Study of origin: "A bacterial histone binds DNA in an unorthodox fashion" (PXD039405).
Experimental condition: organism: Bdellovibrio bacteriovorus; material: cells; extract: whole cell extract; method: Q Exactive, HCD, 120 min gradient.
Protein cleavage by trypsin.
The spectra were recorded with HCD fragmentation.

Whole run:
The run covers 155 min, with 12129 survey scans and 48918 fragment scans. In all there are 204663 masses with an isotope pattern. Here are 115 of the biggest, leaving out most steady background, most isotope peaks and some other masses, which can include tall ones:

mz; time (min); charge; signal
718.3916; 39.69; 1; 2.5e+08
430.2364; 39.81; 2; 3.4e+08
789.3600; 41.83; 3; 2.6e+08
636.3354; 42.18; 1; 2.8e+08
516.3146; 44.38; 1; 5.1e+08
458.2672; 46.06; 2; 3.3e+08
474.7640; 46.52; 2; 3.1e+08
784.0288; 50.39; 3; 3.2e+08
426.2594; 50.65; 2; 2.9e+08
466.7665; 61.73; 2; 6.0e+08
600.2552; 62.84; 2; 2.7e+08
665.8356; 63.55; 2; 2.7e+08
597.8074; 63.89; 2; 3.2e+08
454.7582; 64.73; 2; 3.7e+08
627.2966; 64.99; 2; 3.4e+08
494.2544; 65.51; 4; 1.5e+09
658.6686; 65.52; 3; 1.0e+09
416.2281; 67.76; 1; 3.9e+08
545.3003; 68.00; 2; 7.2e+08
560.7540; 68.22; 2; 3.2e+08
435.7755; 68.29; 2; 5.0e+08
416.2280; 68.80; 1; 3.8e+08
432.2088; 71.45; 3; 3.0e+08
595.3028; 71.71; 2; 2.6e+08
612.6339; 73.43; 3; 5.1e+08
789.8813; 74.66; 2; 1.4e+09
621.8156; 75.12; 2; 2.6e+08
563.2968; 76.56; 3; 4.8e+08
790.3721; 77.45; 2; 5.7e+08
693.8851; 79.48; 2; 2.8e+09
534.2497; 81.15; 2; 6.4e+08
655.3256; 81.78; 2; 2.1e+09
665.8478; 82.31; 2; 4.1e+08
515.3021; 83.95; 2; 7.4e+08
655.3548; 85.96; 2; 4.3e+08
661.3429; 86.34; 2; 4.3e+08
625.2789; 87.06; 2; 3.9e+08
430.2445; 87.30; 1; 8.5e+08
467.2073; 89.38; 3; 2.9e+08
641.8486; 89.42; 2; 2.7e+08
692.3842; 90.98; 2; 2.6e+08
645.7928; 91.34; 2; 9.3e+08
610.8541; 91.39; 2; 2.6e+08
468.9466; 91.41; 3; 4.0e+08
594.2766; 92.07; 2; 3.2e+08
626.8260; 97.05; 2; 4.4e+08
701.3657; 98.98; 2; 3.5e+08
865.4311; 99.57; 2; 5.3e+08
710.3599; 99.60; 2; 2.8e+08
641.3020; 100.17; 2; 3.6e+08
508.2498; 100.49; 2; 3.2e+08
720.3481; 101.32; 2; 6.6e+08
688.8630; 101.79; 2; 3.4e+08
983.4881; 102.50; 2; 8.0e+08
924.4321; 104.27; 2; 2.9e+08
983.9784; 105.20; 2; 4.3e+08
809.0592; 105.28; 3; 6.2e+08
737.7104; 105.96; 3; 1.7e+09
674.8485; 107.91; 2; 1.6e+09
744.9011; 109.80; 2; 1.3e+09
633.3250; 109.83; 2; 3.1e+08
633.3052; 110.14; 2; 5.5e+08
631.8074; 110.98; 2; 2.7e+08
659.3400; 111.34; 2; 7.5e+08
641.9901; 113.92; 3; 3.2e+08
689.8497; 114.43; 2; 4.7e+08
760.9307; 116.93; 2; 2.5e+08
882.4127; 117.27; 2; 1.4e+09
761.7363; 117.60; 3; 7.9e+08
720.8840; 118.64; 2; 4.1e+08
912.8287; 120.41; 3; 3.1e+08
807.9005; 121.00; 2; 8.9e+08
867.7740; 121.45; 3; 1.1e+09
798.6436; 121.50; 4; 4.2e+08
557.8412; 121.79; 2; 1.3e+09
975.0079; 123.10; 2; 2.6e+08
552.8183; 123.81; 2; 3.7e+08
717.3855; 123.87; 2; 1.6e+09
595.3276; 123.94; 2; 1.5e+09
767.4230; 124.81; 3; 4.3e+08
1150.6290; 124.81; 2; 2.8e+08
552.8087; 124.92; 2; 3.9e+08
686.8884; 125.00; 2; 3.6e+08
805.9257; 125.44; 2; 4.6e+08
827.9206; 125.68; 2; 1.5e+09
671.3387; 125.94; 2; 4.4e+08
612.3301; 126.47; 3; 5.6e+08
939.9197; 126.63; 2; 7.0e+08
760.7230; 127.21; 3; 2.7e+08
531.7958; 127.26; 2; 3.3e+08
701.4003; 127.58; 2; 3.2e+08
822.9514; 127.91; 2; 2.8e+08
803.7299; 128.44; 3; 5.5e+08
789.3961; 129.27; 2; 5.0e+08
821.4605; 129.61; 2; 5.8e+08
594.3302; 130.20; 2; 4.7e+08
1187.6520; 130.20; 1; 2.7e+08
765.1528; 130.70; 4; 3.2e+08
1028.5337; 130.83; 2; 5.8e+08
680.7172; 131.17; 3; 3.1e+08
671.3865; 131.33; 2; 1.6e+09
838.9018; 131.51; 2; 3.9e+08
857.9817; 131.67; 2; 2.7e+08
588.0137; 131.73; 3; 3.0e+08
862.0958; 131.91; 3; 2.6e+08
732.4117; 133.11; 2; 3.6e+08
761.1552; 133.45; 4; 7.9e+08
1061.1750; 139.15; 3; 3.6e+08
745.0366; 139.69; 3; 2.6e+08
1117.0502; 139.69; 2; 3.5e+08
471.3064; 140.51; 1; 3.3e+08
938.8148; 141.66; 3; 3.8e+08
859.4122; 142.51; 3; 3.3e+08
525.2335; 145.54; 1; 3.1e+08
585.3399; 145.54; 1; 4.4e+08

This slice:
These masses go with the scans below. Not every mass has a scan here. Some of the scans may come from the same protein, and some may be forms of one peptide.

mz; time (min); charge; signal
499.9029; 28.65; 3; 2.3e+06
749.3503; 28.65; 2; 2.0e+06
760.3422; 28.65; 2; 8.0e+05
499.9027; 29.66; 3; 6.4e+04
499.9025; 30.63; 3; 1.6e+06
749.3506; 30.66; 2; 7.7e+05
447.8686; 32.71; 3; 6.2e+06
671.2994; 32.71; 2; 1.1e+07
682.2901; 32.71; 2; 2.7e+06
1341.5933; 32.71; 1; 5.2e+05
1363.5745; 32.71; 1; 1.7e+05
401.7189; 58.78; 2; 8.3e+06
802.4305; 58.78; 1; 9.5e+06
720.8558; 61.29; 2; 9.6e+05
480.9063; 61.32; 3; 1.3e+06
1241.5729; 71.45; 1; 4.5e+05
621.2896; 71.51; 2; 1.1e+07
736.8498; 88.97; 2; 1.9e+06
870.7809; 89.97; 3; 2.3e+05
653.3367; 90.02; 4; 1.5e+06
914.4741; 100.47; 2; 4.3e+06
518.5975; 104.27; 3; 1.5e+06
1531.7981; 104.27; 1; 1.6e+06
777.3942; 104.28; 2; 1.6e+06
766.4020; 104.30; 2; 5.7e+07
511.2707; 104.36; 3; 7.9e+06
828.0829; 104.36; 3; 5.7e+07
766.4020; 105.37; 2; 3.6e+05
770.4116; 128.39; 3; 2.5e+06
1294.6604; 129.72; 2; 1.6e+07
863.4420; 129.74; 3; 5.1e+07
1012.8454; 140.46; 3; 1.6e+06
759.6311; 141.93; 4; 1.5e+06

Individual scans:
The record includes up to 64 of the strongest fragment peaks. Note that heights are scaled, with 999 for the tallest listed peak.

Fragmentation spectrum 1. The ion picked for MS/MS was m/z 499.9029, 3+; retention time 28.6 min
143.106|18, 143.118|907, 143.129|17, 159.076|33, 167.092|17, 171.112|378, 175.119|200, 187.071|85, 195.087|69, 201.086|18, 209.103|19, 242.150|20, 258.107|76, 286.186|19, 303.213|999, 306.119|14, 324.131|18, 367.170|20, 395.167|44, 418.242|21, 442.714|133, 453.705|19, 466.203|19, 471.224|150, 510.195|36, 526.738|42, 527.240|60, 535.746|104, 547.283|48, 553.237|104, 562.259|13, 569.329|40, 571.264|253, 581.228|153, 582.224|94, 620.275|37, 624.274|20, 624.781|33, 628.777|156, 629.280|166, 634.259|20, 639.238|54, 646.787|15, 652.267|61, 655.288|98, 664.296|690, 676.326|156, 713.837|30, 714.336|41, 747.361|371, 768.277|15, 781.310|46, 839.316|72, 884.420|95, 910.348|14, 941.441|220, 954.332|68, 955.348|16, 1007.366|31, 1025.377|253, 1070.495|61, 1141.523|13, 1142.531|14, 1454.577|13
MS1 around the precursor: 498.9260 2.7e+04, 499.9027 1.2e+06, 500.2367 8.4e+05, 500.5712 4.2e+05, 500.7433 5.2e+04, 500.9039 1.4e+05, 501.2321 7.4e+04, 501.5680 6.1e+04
Suggested sequence: AVADAEGHAEEDKR (99%)
Source protein: Chaperone protein DnaK (dnaK, Q6MNF8)
Peak assignments:
143.118 → a2
159.076 → int(AD-CO)
167.092 → int(GH-CO)
171.112 → b2
175.119 → y1
187.071 → int(AD)
195.087 → int(GH)
201.086 → int(AE)
209.103 → int(HA)
242.150 → b3
258.107 → int(ADA)
286.186 → y2-NH3
303.213 → y2
306.119 → int(EGH-H2O)
324.131 → int(EGH)
367.170 → b8-H2O^2+
395.167 → int(AEGH)
418.242 → y3
442.714 → y7^2+
471.224 → y8^2+
526.738 → y9-H2O^2+
535.746 → y9^2+
547.283 → y4
562.259 → y10-H2O^2+
571.264 → y10^2+
628.777 → y11^2+
629.280 → y11^2+ iso1
655.288 → y12-H2O^2+
664.296 → y12^2+
676.326 → y5
713.837 → y13^2+
714.336 → y13^2+ iso1
747.361 → y6
884.420 → y7
941.441 → y8
1141.523 → y10
1142.531 → y10 iso1

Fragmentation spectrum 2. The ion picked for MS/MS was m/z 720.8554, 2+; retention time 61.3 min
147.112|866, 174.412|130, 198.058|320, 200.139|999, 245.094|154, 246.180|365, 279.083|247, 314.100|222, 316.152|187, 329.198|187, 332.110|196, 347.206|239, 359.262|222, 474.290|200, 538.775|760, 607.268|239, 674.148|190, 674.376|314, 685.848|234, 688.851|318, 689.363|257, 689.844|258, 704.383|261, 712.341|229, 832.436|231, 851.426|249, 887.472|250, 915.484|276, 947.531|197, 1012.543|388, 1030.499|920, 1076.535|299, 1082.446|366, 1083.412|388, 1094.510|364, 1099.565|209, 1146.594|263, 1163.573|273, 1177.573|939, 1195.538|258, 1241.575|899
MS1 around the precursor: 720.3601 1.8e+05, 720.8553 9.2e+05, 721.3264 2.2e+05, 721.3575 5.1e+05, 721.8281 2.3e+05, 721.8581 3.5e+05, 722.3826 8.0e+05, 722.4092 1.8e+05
Suggested sequence: AKFDQM[Oxidation]TEDLVK (99%)
Source protein: Chaperone protein DnaK (dnaK, Q6MNF8)
Peak assignments:
147.112 → y1
200.139 → b2
246.180 → y2
329.198 → b3-H2O
347.206 → b3
359.262 → y3
474.290 → y4
688.851 → p-CH4SO^2+
704.383 → y6
712.341 → p-NH3^2+
851.426 → y7
1030.499 → y9-CH4SO
1082.446 → b9
1094.510 → y9
1177.573 → y10-CH4SO
1195.538 → b10
1241.575 → y10

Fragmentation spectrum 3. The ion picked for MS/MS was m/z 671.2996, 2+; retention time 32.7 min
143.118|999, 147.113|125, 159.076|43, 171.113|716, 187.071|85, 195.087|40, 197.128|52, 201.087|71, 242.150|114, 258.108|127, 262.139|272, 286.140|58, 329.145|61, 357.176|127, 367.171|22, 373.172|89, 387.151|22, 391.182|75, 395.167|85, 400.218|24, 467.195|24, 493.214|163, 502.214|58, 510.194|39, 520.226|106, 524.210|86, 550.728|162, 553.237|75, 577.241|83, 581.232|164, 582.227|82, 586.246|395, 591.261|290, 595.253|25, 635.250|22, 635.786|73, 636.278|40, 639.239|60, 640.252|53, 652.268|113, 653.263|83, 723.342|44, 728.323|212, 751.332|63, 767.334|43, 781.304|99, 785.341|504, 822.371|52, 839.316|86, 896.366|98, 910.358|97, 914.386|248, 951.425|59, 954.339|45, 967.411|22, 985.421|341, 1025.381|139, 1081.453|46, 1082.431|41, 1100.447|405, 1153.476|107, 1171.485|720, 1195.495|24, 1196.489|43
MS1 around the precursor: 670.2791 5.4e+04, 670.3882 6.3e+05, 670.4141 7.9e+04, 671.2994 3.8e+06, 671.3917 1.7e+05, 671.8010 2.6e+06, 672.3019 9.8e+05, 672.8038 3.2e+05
Relative to scan 1, this peptide measures about 156.10 Da lighter. Recurring here: that scan's b2 and b3. Moved by the same mass: that scan's y2 to 147.113 (y1 here), y3 to 262.139 (y2 here), y4 to 391.182 (y3 here), y5 to 520.226 (y4 here), y6 to 591.261 (y5 here).
Suggested sequence: AVADAEGHAEEDK (99%)
Source protein: Chaperone protein DnaK (dnaK, Q6MNF8)
Peak assignments:
143.118 → a2
147.113 → y1
159.076 → int(AD-CO)
171.113 → b2
187.071 → int(AD)
195.087 → int(GH)
201.087 → int(AE)
242.150 → b3
258.108 → int(ADA)
262.139 → y2
286.140 → int(VAD)
357.176 → b4
373.172 → y3-H2O
387.151 → int(ADAE)
391.182 → y3
395.167 → int(AEGH)
493.214 → y9^2+
502.214 → y4-H2O
520.226 → y4
550.728 → y10^2+
577.241 → y11-H2O^2+
586.246 → y11^2+
591.261 → y5
635.786 → y12^2+
723.342 → a8
728.323 → y6
751.332 → b8
767.334 → y7-H2O
785.341 → y7
822.371 → b9
896.366 → y8-H2O
914.386 → y8
967.411 → y9-H2O
985.421 → y9
1082.431 → y10-H2O
1100.447 → y10
1153.476 → y11-H2O
1171.485 → y11
1195.495 → b12

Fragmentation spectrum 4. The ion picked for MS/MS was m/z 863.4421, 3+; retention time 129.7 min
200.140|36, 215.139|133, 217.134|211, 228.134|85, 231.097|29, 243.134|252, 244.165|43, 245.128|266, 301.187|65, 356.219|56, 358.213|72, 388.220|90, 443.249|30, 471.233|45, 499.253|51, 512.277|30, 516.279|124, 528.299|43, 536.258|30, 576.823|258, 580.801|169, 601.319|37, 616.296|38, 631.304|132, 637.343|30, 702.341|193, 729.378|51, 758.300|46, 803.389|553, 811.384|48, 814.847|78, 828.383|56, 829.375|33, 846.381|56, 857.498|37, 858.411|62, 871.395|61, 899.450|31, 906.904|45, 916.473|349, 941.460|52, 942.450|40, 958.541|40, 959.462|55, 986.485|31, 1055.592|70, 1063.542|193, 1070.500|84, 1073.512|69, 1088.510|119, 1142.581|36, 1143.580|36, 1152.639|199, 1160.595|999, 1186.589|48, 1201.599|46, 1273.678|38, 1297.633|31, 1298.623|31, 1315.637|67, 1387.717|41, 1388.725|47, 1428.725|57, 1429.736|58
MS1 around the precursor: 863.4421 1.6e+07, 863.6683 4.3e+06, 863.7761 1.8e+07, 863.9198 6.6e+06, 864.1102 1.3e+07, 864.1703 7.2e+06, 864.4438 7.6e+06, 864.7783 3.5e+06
Suggested sequence: IELSSAQETEINLPFITADQSGPK (99%)
Source protein: Chaperone protein DnaK (dnaK, Q6MNF8)
Peak assignments:
200.140 → int(IN-CO)
215.139 → a2
217.134 → int(PF-CO)
228.134 → int(IN)
231.097 → int(ET)
243.134 → b2
244.165 → y2
245.128 → int(PF)
301.187 → y3
356.219 → b3
358.213 → int(LPF)
388.220 → y4
443.249 → b4
499.253 → y5-NH3
516.279 → y5
580.801 → y11^2+
601.319 → b6
631.304 → y6
637.343 → y12^2+
702.341 → y7
729.378 → b7
803.389 → y8
899.450 → y9-NH3
916.473 → y9
941.460 → b9-H2O
942.450 → b9-NH3
959.462 → b9
1063.542 → y10
1070.500 → b10-H2O
1088.510 → b10
1142.581 → y11-H2O
1143.580 → y11-H2O iso1
1160.595 → y11
1201.599 → b11
1273.678 → y12
1297.633 → b12-H2O
1315.637 → b12
1387.717 → y13
1388.725 → y13 iso1
1428.725 → b13
1429.736 → b13 iso1

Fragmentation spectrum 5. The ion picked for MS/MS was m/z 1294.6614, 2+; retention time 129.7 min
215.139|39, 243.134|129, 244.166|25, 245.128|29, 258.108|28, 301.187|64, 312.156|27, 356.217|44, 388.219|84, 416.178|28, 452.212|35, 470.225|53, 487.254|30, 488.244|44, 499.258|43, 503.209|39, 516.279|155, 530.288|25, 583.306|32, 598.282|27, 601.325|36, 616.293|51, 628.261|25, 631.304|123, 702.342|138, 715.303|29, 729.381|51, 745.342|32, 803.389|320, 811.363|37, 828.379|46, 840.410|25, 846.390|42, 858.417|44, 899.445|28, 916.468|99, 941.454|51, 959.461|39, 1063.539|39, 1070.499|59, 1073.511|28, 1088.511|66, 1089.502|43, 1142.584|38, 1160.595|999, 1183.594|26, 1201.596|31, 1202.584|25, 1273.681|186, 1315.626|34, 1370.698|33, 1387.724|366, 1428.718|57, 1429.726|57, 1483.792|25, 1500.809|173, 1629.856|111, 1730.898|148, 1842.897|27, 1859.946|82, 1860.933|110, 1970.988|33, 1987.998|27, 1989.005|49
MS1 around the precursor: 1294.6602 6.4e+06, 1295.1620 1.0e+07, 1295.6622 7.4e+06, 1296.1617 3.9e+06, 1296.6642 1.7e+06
The same neutral mass as scan 4, at another charge and at about the same time. The peaks in common include that scan's y6, y7, y8, y9, y10, y11, y12 and y13.
Suggested sequence: IELSSAQETEINLPFITADQSGPK (99%)
Source protein: Chaperone protein DnaK (dnaK, Q6MNF8)
Peak assignments:
215.139 → a2
243.134 → b2
244.166 → y2
245.128 → int(PF)
258.108 → int(QE)
301.187 → y3
356.217 → b3
388.219 → y4
416.178 → int(SAQE)
516.279 → y5
530.288 → b5
583.306 → b6-H2O
601.325 → b6
631.304 → y6
702.342 → y7
729.381 → b7
803.389 → y8
840.410 → b8-H2O
858.417 → b8
899.445 → y9-NH3
916.468 → y9
941.454 → b9-H2O
959.461 → b9
1063.539 → y10
1070.499 → b10-H2O
1088.511 → b10
1142.584 → y11-H2O
1160.595 → y11
1183.594 → b11-H2O
1201.596 → b11
1273.681 → y12
1315.626 → b12
1370.698 → y13-NH3
1387.724 → y13
1428.718 → b13
1429.726 → b13 iso1
1483.792 → y14-NH3
1500.809 → y14
1629.856 → y15
1730.898 → y16
1842.897 → y17-NH3
1859.946 → y17
1970.988 → y18-NH3
1987.998 → y18
1989.005 → y18 iso1

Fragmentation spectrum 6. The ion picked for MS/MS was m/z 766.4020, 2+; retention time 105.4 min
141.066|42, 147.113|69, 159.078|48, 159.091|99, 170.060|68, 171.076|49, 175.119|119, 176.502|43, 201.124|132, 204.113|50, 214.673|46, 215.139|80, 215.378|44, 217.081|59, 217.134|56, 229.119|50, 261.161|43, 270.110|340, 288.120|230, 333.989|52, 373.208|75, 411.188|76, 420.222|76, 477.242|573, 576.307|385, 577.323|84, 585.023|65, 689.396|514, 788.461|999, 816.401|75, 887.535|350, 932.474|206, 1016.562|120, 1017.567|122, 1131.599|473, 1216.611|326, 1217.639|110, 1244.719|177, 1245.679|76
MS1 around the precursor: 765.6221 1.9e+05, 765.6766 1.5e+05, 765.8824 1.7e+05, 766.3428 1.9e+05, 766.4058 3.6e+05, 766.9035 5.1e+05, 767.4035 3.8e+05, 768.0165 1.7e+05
Suggested sequence: ASEIDEVVLVGGSTR (99%)
Source protein: Chaperone protein DnaK (dnaK, Q6MNF8)
Peak assignments:
141.066 → b2-H2O
159.078 → b2
175.119 → y1
201.124 → int(ID-CO)
217.081 → int(SE)
229.119 → int(ID)
270.110 → b3-H2O
288.120 → b3
420.222 → y4
477.242 → y5
576.307 → y6
689.396 → y7
788.461 → y8
887.535 → y9
1016.562 → y10
1017.567 → y10 iso1
1131.599 → y11

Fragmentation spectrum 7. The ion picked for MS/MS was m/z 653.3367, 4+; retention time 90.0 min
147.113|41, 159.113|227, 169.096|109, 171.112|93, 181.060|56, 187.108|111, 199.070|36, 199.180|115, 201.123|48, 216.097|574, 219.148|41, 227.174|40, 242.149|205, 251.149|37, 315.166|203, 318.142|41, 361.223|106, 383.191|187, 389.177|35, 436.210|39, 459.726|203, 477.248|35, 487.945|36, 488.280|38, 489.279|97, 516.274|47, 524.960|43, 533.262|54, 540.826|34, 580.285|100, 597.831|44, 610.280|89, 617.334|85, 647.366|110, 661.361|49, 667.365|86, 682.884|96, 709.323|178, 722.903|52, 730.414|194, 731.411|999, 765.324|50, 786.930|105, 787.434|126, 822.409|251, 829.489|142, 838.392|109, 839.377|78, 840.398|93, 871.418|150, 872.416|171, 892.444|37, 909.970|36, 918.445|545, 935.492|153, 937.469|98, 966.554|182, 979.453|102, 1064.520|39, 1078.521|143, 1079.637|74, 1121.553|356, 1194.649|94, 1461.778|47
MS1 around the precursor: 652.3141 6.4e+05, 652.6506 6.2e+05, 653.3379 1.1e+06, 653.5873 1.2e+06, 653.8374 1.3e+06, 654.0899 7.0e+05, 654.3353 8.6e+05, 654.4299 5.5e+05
Suggested sequence: SQVFSTAADNQPAVDIHVLQGERK (99%)
Source protein: Chaperone protein DnaK (dnaK, Q6MNF8)
Peak assignments:
147.113 → y1
199.070 → b2-NH3
216.097 → b2
315.166 → b3
383.191 → int(PAVD)
487.945 → y13^3+
488.280 → y13^3+ iso1
489.279 → y4
597.831 → y10^2+
617.334 → y5
647.366 → y11^2+
682.884 → y12^2+
722.903 → y13-NH3^2+
730.414 → y6
731.411 → y13^2+
786.930 → y14-NH3^2+
787.434 → y14-NH3^2+ iso1
829.489 → y7
909.970 → y16^2+
966.554 → y8
1079.637 → y9
1194.649 → y10

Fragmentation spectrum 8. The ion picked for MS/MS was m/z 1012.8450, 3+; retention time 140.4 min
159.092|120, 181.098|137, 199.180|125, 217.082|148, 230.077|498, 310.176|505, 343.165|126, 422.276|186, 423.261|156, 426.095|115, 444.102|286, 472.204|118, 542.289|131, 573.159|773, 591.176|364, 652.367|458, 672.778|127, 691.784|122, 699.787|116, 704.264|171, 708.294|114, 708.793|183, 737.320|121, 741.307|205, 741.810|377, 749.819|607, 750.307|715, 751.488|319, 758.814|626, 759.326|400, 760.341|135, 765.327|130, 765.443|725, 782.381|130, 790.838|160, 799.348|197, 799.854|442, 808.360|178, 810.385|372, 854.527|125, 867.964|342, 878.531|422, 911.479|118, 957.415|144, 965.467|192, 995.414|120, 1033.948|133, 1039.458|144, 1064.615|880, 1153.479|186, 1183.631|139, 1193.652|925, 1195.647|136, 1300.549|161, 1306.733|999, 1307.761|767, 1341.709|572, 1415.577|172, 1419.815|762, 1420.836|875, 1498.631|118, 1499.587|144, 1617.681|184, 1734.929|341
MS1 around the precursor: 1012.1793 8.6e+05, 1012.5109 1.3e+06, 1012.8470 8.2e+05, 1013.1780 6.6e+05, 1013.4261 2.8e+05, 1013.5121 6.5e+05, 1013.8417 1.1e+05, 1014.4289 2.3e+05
Suggested sequence: ATNGDTHLGGDNFDTVILEWLITEFKK as its M+2 isotope (99%)
Source protein: Chaperone protein DnaK (dnaK, Q6MNF8)
Peak assignments:
159.092 → immonium W
217.082 → int(DT)
230.077 → int(DN)
422.276 → y3
652.367 → y5
699.787 → b14-NH3^2+
708.294 → b14^2+
708.793 → b14^2+ iso1
749.819 → b15-H2O^2+
750.307 → b15-NH3^2+
758.814 → b15^2+
765.443 → y6
782.381 → a8
799.348 → b16-H2O^2+
799.854 → b16-H2O^2+ iso1
808.360 → b16^2+
810.385 → b8
878.531 → y7
1039.458 → b11
1064.615 → y8
1153.479 → b12
1193.652 → y9
1300.549 → b13
1306.733 → y10
1415.577 → b14
1419.815 → y11
1498.631 → b15-H2O
1499.587 → b15-NH3

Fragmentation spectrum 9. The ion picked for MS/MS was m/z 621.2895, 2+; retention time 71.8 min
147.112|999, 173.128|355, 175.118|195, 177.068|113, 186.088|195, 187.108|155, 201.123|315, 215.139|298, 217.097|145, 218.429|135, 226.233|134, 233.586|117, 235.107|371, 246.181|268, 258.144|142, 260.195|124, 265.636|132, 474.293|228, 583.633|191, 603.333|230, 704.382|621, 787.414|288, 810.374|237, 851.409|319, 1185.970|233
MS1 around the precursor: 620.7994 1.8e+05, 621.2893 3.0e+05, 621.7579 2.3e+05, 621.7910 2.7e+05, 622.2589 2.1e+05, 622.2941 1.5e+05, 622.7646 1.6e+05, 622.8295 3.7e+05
Against scan 2, the neutral mass is about 199.13 Da lighter. The peaks in common include that scan's y1, y2, y4, y6 and y7.
Suggested sequence: FDQM[Oxidation]TEDLVK (99%)
Source protein: Chaperone protein DnaK (dnaK, Q6MNF8)
Peak assignments:
147.112 → y1
235.107 → a2
246.181 → y2
474.293 → y4
603.333 → y5
704.382 → y6
787.414 → y7-CH4SO
851.409 → y7

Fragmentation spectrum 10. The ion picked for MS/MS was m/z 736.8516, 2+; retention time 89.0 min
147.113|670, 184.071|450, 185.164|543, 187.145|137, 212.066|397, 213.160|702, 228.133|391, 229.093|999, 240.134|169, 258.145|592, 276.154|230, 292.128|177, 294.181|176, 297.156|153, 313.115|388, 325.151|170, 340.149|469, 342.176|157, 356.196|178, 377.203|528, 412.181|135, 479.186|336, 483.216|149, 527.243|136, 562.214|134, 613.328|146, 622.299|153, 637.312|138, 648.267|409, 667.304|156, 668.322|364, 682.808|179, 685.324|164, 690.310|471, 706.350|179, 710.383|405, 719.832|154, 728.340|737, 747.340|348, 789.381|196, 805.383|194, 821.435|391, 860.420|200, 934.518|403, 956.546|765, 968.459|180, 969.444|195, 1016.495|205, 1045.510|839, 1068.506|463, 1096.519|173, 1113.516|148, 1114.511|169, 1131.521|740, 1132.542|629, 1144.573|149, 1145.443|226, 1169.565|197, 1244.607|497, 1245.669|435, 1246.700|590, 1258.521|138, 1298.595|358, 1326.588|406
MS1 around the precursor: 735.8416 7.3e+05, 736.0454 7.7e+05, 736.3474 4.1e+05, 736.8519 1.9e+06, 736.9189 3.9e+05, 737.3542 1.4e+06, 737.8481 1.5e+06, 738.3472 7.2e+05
Suggested sequence: NNLDNLVYQTEK and a sodium ion in place of a proton (+21.982 Da), position not fixed by the fragments (90%)
Source protein: Chaperone protein DnaK (dnaK, Q6MNF8)
Peak assignments:
147.113 → y1
212.066 → b2-NH3
229.093 → b2
258.145 → y2-H2O
276.154 → y2
325.151 → b3-NH3
342.176 → b3
377.203 → y3
479.186 → b4
668.322 → y5
728.340 → p-NH3^2+
805.383 → b7
968.459 → b8
1068.506 → a9
1096.519 → b9
1113.516 → y9-H2O
1114.511 → y9-NH3
1131.521 → y9
1244.607 → y10
1298.595 → a11
1326.588 → b11

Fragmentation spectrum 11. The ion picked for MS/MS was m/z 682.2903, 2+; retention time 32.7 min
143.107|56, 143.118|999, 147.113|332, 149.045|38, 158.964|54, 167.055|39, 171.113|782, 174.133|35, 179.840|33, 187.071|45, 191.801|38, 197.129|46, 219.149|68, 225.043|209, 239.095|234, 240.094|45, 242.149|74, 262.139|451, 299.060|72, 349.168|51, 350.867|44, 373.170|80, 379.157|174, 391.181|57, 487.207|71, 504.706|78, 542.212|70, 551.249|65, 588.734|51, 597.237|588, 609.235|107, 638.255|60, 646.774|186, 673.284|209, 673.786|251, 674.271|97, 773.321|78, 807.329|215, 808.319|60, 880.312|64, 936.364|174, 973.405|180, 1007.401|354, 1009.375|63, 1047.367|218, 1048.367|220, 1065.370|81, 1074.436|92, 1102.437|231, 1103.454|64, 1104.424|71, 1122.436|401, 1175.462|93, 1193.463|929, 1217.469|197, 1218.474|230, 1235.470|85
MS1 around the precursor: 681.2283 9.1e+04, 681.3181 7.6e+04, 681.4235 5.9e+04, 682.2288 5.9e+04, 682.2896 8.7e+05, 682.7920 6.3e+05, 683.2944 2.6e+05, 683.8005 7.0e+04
Against scan 3, this peptide measures about 21.98 Da heavier. Recurring here: that scan's b2, b3, y1, y2 and y3. Moved by the same mass: that scan's b12 to 1217.469, y4 to 542.212, y7 to 807.329, y8 to 936.364, y9 to 1007.401.
Suggested sequence: AVADAEGHAEEDK with a sodium ion in place of a proton (+21.982 Da) (unlocalised) (90%)
Source protein: Chaperone protein DnaK (dnaK, Q6MNF8)
Peak assignments:
143.118 → a2
147.113 → y1
171.113 → b2
187.071 → int(AD)
242.149 → b3
262.139 → y2
373.170 → y3-H2O
391.181 → y3
487.207 → b10^2+
542.212 → y4
588.734 → y11-NH3^2+
597.237 → y11^2+
609.235 → b12^2+
638.255 → y12-NH3^2+
646.774 → y12^2+
673.284 → p-H2O^2+
673.786 → p-NH3^2+
807.329 → y7
936.364 → y8
973.405 → b10
1007.401 → y9
1102.437 → b11
1104.424 → y10-H2O
1122.436 → y10
1175.462 → y11-H2O
1193.463 → y11
1217.469 → b12
1218.474 → b12 iso1

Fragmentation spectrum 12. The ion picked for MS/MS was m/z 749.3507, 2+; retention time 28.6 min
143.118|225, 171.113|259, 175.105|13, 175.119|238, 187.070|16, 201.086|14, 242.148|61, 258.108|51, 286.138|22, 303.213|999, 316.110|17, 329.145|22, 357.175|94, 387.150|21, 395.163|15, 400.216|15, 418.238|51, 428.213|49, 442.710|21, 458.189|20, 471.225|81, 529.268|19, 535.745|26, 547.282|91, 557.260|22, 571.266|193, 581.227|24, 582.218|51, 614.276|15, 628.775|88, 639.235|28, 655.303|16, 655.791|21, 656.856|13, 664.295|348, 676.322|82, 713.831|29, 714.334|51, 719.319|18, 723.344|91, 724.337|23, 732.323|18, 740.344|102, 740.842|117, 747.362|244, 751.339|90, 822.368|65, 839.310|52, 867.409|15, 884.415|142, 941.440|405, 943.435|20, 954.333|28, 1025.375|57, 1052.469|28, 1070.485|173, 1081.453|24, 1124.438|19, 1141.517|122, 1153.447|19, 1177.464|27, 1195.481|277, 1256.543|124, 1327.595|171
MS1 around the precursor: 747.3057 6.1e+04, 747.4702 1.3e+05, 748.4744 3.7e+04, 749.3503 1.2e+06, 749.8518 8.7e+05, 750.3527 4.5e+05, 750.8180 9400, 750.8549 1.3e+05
The same neutral mass as scan 1, at another charge and at about the same time. Recurring here: scan 1's y8, y8^2+, y9^2+, y10, y10^2+, y11^2+, y12^2+ and y13^2+.
Suggested sequence: AVADAEGHAEEDKR (99%)
Source protein: Chaperone protein DnaK (dnaK, Q6MNF8)
Peak assignments:
143.118 → a2
171.113 → b2
175.119 → y1
187.070 → int(AD)
201.086 → int(AE)
242.148 → b3
258.108 → int(ADA)
286.138 → int(VAD)
303.213 → y2
316.110 → int(DAE)
357.175 → b4
387.150 → int(ADAE)
395.163 → int(AEGH)
400.216 → a5
418.238 → y3
428.213 → b5
442.710 → y7^2+
471.225 → y8^2+
529.268 → y4-H2O
535.745 → y9^2+
547.282 → y4
557.260 → b6
571.266 → y10^2+
614.276 → b7
628.775 → y11^2+
655.791 → y12-NH3^2+
664.295 → y12^2+
676.322 → y5
713.831 → y13^2+
723.344 → a8
740.344 → p-H2O^2+
740.842 → p-NH3^2+
747.362 → y6
751.339 → b8
822.368 → b9
884.415 → y7
941.440 → y8
1052.469 → y9-H2O
1070.485 → y9
1141.517 → y10
1177.464 → b12-H2O
1195.481 → b12
1256.543 → y11
1327.595 → y12

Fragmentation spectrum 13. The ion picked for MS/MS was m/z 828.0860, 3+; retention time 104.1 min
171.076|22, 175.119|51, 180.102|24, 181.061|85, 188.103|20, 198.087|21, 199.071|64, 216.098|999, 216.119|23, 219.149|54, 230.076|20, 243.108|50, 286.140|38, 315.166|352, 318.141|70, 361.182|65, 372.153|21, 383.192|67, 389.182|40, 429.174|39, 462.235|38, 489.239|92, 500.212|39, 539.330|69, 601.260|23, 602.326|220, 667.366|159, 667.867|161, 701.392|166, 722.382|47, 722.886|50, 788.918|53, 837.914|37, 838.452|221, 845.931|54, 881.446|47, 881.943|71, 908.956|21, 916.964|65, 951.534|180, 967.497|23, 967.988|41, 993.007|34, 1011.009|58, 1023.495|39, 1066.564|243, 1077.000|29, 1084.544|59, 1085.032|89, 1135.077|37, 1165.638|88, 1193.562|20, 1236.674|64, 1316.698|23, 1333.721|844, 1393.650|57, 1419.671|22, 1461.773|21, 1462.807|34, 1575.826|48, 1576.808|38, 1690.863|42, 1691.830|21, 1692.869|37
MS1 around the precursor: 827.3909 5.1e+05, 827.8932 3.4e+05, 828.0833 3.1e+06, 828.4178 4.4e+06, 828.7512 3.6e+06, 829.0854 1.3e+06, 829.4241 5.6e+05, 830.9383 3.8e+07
Relative to scan 7, this peptide measures about 128.08 Da lighter. Recurring here: scan 7's b2 and b3. Shifted by that mass, divided by the ion's charge: scan 7's y6 to 602.326 (y5 here), y7 to 701.392 (y6 here), y9 to 951.534 (y8 here), y10 to 1066.564 (y9 here), y13^2+ to 667.366 (y12^2+ here).
Suggested sequence: SQVFSTAADNQPAVDIHVLQGER (99%)
Source protein: Chaperone protein DnaK (dnaK, Q6MNF8)
Peak assignments:
175.119 → y1
188.103 → a2
198.087 → b2-H2O
199.071 → b2-NH3
216.098 → b2
230.076 → int(DN)
243.108 → int(NQ)
286.140 → int(AVD)
315.166 → b3
361.182 → y3
372.153 → int(AADN)
383.192 → int(PAVD)
429.174 → int(ADNQ)
462.235 → b4
489.239 → y4
602.326 → y5
667.366 → y12^2+
667.867 → y12^2+ iso1
701.392 → y6
722.382 → y13-H2O^2+
722.886 → y13-NH3^2+
838.452 → y7
845.931 → y15^2+
881.446 → y16^2+
881.943 → y16^2+ iso1
916.964 → y17^2+
951.534 → y8
967.497 → y18^2+
1011.009 → y19^2+
1066.564 → y9
1084.544 → y20^2+
1165.638 → y10
1236.674 → y11
1316.698 → y12-NH3
1333.721 → y12
1461.773 → y13
1575.826 → y14
1690.863 → y15

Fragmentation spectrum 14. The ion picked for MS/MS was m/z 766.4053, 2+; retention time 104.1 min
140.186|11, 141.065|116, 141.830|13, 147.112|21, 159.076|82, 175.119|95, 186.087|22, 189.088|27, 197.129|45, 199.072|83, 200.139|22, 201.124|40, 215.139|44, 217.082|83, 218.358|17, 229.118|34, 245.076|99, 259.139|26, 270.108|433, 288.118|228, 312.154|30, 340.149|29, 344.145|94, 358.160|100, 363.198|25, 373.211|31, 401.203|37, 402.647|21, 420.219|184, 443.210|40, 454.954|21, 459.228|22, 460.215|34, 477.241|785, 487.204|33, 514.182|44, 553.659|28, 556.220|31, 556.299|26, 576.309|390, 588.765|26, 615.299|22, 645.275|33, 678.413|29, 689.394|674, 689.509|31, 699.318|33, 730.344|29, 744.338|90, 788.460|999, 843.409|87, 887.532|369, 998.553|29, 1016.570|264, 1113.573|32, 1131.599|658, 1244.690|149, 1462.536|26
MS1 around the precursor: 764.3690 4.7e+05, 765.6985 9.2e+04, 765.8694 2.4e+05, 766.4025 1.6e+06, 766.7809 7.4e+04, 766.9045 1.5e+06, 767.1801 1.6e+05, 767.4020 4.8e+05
Same precursor as scan 6. Recurring here: that scan's y4, y5, y6, y7, y8, y9, y10 and y11.
Suggested sequence: ASEIDEVVLVGGSTR (99%)
Source protein: Chaperone protein DnaK (dnaK, Q6MNF8)
Peak assignments:
141.065 → b2-H2O
159.076 → b2
175.119 → y1
189.088 → int(ST)
199.072 → int(SE-H2O)
201.124 → int(ID-CO)
217.082 → int(SE)
229.118 → int(ID)
245.076 → int(DE)
259.139 → y2-NH3
270.108 → b3-H2O
288.118 → b3
340.149 → int(EID-H2O)
344.145 → int(DEV)
358.160 → int(EID)
363.198 → y3
401.203 → b4
420.219 → y4
443.210 → int(DEVV)
459.228 → y5-H2O
460.215 → y5-NH3
477.241 → y5
487.204 → int(EIDE)
576.309 → y6
645.275 → b6
689.394 → y7
744.338 → b7
788.460 → y8
843.409 → b8
887.532 → y9
998.553 → y10-H2O
1016.570 → y10
1131.599 → y11
1244.690 → y12

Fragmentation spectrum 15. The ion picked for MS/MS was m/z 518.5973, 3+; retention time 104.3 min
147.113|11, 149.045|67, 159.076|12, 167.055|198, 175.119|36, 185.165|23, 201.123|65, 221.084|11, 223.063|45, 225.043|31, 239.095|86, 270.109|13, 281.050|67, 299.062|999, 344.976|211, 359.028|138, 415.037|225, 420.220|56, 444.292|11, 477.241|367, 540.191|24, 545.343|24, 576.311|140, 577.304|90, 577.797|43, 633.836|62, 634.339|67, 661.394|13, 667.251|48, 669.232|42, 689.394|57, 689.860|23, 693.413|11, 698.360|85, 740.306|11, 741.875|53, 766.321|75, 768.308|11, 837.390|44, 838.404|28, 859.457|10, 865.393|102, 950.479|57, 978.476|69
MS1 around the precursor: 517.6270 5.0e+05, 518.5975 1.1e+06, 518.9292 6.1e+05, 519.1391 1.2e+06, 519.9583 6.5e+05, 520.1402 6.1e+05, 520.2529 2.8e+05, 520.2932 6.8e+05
Relative to scan 14, the neutral mass is about 21.97 Da heavier. Shared peaks include scan 14's b2, y1, y4, y5, y6 and y7. Moved by the same mass: that scan's b6 to 667.251, b7 to 766.321, b8 to 865.393.
Suggested sequence: ASEIDEVVLVGGSTR with a sodium ion in place of a proton (+21.982 Da); the site is not settled (90%)
Source protein: Chaperone protein DnaK (dnaK, Q6MNF8)
Peak assignments:
159.076 → b2
175.119 → y1
270.109 → b3-H2O
420.220 → y4
477.241 → y5
576.311 → y6
633.836 → y12^2+
634.339 → y12^2+ iso1
667.251 → b6
689.394 → y7
698.360 → y13^2+
741.875 → y14^2+
766.321 → b7
865.393 → b8
950.479 → a9
978.476 → b9

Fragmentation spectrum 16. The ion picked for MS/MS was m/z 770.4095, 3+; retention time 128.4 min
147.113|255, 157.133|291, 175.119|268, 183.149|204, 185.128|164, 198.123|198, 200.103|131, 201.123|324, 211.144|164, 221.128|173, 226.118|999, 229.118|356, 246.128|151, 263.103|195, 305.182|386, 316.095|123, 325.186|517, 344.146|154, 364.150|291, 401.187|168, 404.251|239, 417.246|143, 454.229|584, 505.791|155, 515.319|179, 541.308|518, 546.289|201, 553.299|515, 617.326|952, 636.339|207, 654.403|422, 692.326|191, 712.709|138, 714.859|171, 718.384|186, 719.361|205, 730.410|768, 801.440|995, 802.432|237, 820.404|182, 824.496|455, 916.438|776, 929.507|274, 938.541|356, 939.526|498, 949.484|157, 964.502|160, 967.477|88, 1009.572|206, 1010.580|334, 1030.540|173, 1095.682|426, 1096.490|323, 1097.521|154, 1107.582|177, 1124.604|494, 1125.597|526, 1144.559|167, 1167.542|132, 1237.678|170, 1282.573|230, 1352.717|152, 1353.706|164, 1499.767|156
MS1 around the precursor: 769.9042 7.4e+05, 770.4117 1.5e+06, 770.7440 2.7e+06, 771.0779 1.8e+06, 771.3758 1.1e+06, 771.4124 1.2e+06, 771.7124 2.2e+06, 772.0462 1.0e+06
Suggested sequence: GVPQVEVTFDIDANGILHVSAK (99%)
Source protein: Chaperone protein DnaK (dnaK, Q6MNF8)
Peak assignments:
147.113 → y1
201.123 → y2-NH3
305.182 → y3
325.186 → int(VPQ)
344.146 → int(DID)
364.150 → int(TFD)
404.251 → y4
454.229 → int(PQVE)
541.308 → y5
553.299 → int(PQVEV)
654.403 → y6
824.496 → y8
938.541 → y9
964.502 → y18^2+
1009.572 → y10
1107.582 → y11-NH3
1124.604 → y11
1237.678 → y12
1352.717 → y13
1499.767 → y14
Probable co-eluting peptide: AIYFHSTFEADTQAIAELER [z=3] - y1 175.119, b2 185.128, y3 417.246, y4 546.289, y5 617.326, y6 730.410, y7 801.440, y8 929.507, b10 1167.542, b11 1282.573

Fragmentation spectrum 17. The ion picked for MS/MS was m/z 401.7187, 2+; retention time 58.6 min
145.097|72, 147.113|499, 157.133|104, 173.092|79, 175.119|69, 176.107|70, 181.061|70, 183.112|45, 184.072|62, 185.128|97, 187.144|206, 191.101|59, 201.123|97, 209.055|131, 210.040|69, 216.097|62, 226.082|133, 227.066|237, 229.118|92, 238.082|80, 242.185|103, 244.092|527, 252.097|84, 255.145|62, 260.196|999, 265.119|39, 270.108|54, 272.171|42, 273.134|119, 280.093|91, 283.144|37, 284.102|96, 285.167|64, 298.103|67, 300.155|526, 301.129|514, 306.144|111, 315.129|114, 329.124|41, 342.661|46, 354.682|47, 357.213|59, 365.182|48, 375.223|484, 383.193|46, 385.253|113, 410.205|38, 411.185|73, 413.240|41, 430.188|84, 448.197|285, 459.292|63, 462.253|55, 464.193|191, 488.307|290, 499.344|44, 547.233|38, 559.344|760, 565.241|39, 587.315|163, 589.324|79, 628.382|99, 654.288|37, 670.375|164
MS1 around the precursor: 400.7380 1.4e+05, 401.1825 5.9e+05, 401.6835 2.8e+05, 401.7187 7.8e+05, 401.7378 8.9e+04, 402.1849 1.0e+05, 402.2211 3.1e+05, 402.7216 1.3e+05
Suggested sequence: DQAIDLK (99%)
Source protein: Chaperone protein DnaK (dnaK, Q6MNF8)
Peak assignments:
147.113 → y1
157.133 → int(AI-CO)
185.128 → int(AI)
201.123 → int(ID-CO)
216.097 → a2
226.082 → b2-H2O
227.066 → b2-NH3
229.118 → int(ID)
242.185 → y2-H2O
244.092 → b2
260.196 → y2
298.103 → b3-NH3
300.155 → int(AID)
315.129 → b3
357.213 → y3-H2O
375.223 → y3
410.205 → b4-H2O
411.185 → b4-NH3
413.240 → int(AIDL)
488.307 → y4
559.344 → y5
670.375 → y6-NH3

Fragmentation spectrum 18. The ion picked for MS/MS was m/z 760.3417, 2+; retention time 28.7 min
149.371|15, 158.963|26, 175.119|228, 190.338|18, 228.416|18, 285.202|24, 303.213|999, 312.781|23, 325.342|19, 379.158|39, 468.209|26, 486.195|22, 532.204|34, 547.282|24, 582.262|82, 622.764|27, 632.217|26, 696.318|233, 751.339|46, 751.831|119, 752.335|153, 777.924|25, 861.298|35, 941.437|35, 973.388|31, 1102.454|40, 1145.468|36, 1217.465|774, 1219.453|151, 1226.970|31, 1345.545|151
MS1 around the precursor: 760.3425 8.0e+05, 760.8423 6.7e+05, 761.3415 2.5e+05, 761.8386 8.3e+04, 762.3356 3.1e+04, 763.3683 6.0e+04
Suggested sequence: AVADAEGHAEEDKR and a sodium ion in place of a proton (+21.982 Da), position not fixed by the fragments (40%)
Source protein: Chaperone protein DnaK (dnaK, Q6MNF8), if the peptide is right
Peak assignments:
175.119 → y1
285.202 → y2-H2O
303.213 → y2
379.158 → b4
547.282 → y4
751.339 → p-H2O^2+
751.831 → p-NH3^2+
752.335 → p-NH3^2+ iso1
941.437 → y8
973.388 → b10
1102.454 → b11
1217.465 → b12
1345.545 → b13

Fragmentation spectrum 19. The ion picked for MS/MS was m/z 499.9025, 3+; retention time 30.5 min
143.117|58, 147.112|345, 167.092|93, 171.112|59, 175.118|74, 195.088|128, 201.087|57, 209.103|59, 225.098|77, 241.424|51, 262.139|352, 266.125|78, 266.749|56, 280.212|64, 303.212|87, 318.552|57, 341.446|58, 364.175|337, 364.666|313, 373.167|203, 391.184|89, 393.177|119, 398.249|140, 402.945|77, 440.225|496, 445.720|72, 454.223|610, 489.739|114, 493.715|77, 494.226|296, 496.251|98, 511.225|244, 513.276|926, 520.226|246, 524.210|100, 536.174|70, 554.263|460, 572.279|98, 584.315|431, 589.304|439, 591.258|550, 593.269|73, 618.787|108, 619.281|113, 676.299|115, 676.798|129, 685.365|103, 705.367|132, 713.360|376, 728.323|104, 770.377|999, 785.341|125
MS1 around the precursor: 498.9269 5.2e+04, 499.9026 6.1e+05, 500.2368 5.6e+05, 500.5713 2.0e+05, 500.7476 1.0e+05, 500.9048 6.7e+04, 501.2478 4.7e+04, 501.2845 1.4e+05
Relative to scan 3, the neutral mass is about 156.10 Da heavier. Shared peaks include scan 3's y1, y2, y3, y4, y5, y6 and y7. Shifted by that mass: scan 3's b3 to 398.249 (b4 here), b4 to 513.276 (b5 here).
Suggested sequence: RAVADAEGHAEEDK (99%)
Source protein: Chaperone protein DnaK (dnaK, Q6MNF8)
Peak assignments:
143.117 → int(AV-CO)
147.112 → y1
167.092 → int(GH-CO)
171.112 → int(AV)
195.088 → int(GH)
201.087 → int(AE)
209.103 → int(HA)
262.139 → y2
266.125 → int(GHA)
364.666 → y6^2+
373.167 → y3-H2O
391.184 → y3
393.177 → y7^2+
398.249 → b4
454.223 → b9^2+
489.739 → b10^2+
494.226 → p-NH3^3+
496.251 → b5-NH3
513.276 → b5
520.226 → y4
554.263 → b11^2+
584.315 → b6
591.258 → y5
618.787 → b12^2+
676.299 → b13^2+
676.798 → b13^2+ iso1
685.365 → a7
713.360 → b7
728.323 → y6
770.377 → b8
785.341 → y7

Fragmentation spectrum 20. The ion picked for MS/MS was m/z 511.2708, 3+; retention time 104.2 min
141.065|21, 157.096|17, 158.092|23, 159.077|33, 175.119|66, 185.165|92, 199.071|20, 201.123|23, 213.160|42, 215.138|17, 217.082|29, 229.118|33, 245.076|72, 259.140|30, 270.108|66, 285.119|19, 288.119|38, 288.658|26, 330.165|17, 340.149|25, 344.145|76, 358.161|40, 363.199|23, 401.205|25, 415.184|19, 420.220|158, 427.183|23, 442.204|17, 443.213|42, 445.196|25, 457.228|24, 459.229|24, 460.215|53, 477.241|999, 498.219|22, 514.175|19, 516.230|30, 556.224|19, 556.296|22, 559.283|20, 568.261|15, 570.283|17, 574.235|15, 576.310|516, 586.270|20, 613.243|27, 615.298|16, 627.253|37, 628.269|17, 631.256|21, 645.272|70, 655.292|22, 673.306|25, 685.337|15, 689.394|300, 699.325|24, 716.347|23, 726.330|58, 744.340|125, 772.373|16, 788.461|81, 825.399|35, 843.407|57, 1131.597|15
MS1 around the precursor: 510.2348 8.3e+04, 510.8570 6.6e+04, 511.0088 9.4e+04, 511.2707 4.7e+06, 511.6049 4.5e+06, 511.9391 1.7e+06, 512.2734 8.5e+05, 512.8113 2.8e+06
Same neutral mass as scan 6, at another charge. The peaks in common include that scan's b3, y1, y4, y5, y6, y7, y8 and y11.
Suggested sequence: ASEIDEVVLVGGSTR (99%)
Source protein: Chaperone protein DnaK (dnaK, Q6MNF8)
Peak assignments:
141.065 → b2-H2O
157.096 → int(VG)
158.092 → y1-NH3
159.077 → b2
175.119 → y1
185.165 → int(VL-CO)
199.071 → int(SE-H2O)
201.123 → int(ID-CO)
213.160 → int(VL)
217.082 → int(SE)
229.118 → int(ID)
245.076 → int(DE)
259.140 → y2-NH3
270.108 → b3-H2O
288.119 → b3
288.658 → y6^2+
330.165 → int(SEI)
340.149 → int(EID-H2O)
344.145 → int(DEV)
358.161 → int(EID)
363.199 → y3
401.205 → b4
420.220 → y4
443.213 → int(DEVV)
445.196 → int(SEID)
457.228 → int(IDEV)
459.229 → y5-H2O
460.215 → y5-NH3
477.241 → y5
498.219 → b5-H2O
516.230 → b5
559.283 → y6-NH3
576.310 → y6
645.272 → b6
689.394 → y7
716.347 → a7
726.330 → b7-H2O
744.340 → b7
788.461 → y8
825.399 → b8-H2O
843.407 → b8
1131.597 → y11

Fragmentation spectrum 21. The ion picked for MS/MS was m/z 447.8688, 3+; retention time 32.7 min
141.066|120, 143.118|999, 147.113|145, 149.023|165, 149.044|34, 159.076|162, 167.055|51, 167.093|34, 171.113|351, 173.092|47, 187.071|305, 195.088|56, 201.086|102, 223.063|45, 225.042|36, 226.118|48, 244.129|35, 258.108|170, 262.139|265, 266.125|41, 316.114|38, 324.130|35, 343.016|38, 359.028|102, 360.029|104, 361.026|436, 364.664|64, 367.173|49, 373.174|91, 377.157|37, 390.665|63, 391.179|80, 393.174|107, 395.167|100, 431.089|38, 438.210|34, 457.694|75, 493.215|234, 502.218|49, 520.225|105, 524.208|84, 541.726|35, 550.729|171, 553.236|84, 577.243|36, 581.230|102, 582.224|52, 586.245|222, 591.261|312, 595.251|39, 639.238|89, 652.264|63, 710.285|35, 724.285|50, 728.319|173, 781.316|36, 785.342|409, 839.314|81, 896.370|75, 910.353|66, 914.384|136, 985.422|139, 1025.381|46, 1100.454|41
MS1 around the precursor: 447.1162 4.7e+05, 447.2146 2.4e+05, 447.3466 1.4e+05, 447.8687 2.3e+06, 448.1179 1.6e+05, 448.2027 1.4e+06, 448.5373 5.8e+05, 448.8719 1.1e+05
The same neutral mass as scan 3, at another charge and at about the same time. The peaks in common include that scan's y6, y7, y8, y9, y9^2+, y10, y10^2+ and y11^2+.
Suggested sequence: AVADAEGHAEEDK (99%)
Source protein: Chaperone protein DnaK (dnaK, Q6MNF8)
Peak assignments:
143.118 → a2
147.113 → y1
159.076 → int(AD-CO)
167.093 → int(GH-CO)
171.113 → b2
173.092 → int(AE-CO)
187.071 → int(AD)
195.088 → int(GH)
201.086 → int(AE)
244.129 → y2-H2O
258.108 → int(ADA)
262.139 → y2
266.125 → int(GHA)
316.114 → int(DAE)
324.130 → int(EGH)
364.664 → y6^2+
373.174 → y3-H2O
391.179 → y3
393.174 → y7^2+
395.167 → int(AEGH)
457.694 → y8^2+
493.215 → y9^2+
502.218 → y4-H2O
520.225 → y4
541.726 → y10-H2O^2+
550.729 → y10^2+
577.243 → y11-H2O^2+
586.245 → y11^2+
591.261 → y5
728.319 → y6
785.342 → y7
896.370 → y8-H2O
914.384 → y8
985.422 → y9
1100.454 → y10

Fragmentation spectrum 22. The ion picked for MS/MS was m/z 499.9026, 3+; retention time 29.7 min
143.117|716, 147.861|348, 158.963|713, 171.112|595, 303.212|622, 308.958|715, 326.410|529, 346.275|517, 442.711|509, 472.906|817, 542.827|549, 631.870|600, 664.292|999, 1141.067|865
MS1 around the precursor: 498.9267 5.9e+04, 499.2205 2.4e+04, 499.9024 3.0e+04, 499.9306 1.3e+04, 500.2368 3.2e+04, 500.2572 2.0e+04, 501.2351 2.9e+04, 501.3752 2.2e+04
The same neutral mass as scan 12, at another charge. The peaks in common include scan 12's b2, y2, y7^2+ and y12^2+.
Suggested sequence: AVADAEGHAEEDKR (60%)
Source protein: Chaperone protein DnaK (dnaK, Q6MNF8), if the peptide is right
Peak assignments:
143.117 → a2
171.112 → b2
303.212 → y2
442.711 → y7^2+
664.292 → y12^2+

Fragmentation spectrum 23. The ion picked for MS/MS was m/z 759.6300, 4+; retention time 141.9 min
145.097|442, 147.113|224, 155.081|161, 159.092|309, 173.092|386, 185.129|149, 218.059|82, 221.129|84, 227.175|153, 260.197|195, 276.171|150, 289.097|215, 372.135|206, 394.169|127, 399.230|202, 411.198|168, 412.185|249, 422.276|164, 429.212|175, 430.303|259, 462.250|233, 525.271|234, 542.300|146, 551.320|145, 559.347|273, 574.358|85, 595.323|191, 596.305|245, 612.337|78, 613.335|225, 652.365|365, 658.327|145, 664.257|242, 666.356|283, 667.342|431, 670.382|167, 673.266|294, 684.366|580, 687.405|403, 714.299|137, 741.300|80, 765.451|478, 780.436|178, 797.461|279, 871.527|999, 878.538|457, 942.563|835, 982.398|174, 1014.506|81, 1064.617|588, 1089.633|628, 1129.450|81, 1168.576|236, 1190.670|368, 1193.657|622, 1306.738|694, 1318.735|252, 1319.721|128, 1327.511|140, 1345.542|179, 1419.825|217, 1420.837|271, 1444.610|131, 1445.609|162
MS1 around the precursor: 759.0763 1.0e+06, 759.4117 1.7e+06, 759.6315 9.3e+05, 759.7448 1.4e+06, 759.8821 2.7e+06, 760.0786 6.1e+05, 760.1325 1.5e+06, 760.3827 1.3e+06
Suggested sequence: ATN[Deamidated]GDTHLGGDNFDTVILEWLITEFKK (70%); else ATNGDTHLGGDN[Deamidated]FDTVILEWLITEFKK (15%)
Source protein: Chaperone protein DnaK (dnaK, Q6MNF8)
Peak assignments (first sequence):
145.097 → a2
147.113 → y1
155.081 → b2-H2O
159.092 → immonium W
173.092 → b2
422.276 → y3
429.212 → int(LEW)
542.300 → int(ILEW)
551.320 → y4
652.365 → y5
765.451 → y6
878.538 → y7
1064.617 → y8
1193.657 → y9
1306.738 → y10
1419.825 → y11
1420.837 → y11 iso1

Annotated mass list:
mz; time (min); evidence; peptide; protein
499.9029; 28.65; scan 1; AVADAEGHAEEDKR; dnaK
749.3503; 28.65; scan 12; AVADAEGHAEEDKR; dnaK
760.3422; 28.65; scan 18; AVADAEGHAEEDKR + a sodium ion in place of a proton (+21.982 Da) (site open) (only a guess); dnaK, if the peptide is right
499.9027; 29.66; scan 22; AVADAEGHAEEDKR (uncertain); dnaK, if the peptide is right
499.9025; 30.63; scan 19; RAVADAEGHAEEDK; dnaK
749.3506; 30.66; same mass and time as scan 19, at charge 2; RAVADAEGHAEEDK; dnaK
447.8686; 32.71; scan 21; AVADAEGHAEEDK; dnaK
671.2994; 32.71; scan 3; AVADAEGHAEEDK; dnaK
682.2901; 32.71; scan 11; AVADAEGHAEEDK plus a sodium ion in place of a proton (+21.982 Da), site not determined; dnaK
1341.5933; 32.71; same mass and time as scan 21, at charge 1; AVADAEGHAEEDK; dnaK
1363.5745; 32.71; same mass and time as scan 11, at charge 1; AVADAEGHAEEDK and a sodium ion in place of a proton (+21.982 Da), position not fixed by the fragments; dnaK
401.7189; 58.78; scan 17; DQAIDLK; dnaK
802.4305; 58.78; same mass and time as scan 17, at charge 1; DQAIDLK; dnaK
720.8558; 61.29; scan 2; AKFDQM[Oxidation]TEDLVK; dnaK
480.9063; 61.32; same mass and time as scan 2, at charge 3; AKFDQM[Oxidation]TEDLVK; dnaK
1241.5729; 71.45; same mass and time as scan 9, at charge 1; FDQM[Oxidation]TEDLVK; dnaK
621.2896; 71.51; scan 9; FDQM[Oxidation]TEDLVK; dnaK
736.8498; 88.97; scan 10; NNLDNLVYQTEK + a sodium ion in place of a proton (+21.982 Da) (site open); dnaK
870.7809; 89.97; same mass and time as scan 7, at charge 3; SQVFSTAADNQPAVDIHVLQGERK; dnaK
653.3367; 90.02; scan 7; SQVFSTAADNQPAVDIHVLQGERK; dnaK
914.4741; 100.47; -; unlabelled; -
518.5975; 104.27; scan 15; ASEIDEVVLVGGSTR with a sodium ion in place of a proton (+21.982 Da); the site is not settled; dnaK
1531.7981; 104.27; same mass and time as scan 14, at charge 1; ASEIDEVVLVGGSTR; dnaK
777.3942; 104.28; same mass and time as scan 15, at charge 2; ASEIDEVVLVGGSTR, carrying a sodium ion in place of a proton (+21.982 Da) at an undetermined site; dnaK
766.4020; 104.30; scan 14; ASEIDEVVLVGGSTR; dnaK
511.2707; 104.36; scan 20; ASEIDEVVLVGGSTR; dnaK
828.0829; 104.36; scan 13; SQVFSTAADNQPAVDIHVLQGER; dnaK
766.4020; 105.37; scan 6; ASEIDEVVLVGGSTR; dnaK
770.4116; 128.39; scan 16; GVPQVEVTFDIDANGILHVSAK; dnaK
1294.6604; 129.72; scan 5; IELSSAQETEINLPFITADQSGPK; dnaK
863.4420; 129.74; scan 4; IELSSAQETEINLPFITADQSGPK; dnaK
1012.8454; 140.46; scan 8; ATNGDTHLGGDNFDTVILEWLITEFKK as its M+2 isotope; dnaK
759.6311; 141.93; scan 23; ATN[Deamidated]GDTHLGGDNFDTVILEWLITEFKK (uncertain); dnaK

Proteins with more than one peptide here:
- Scans 1, 2, 3, 4, 5, 6, 7, 8, 9, 10, 11, 12, 13, 14, 15, 16, 17, 19, 20, 21 and 23: 13 peptides of Chaperone protein DnaK (dnaK, Q6MNF8). These scans cover residues 212-245, 263-286, 295-306, 323-337, 415-438, 460-481, 506-520 and 529-540 of its 637 residues. Scans 18 and 22 may belong here too.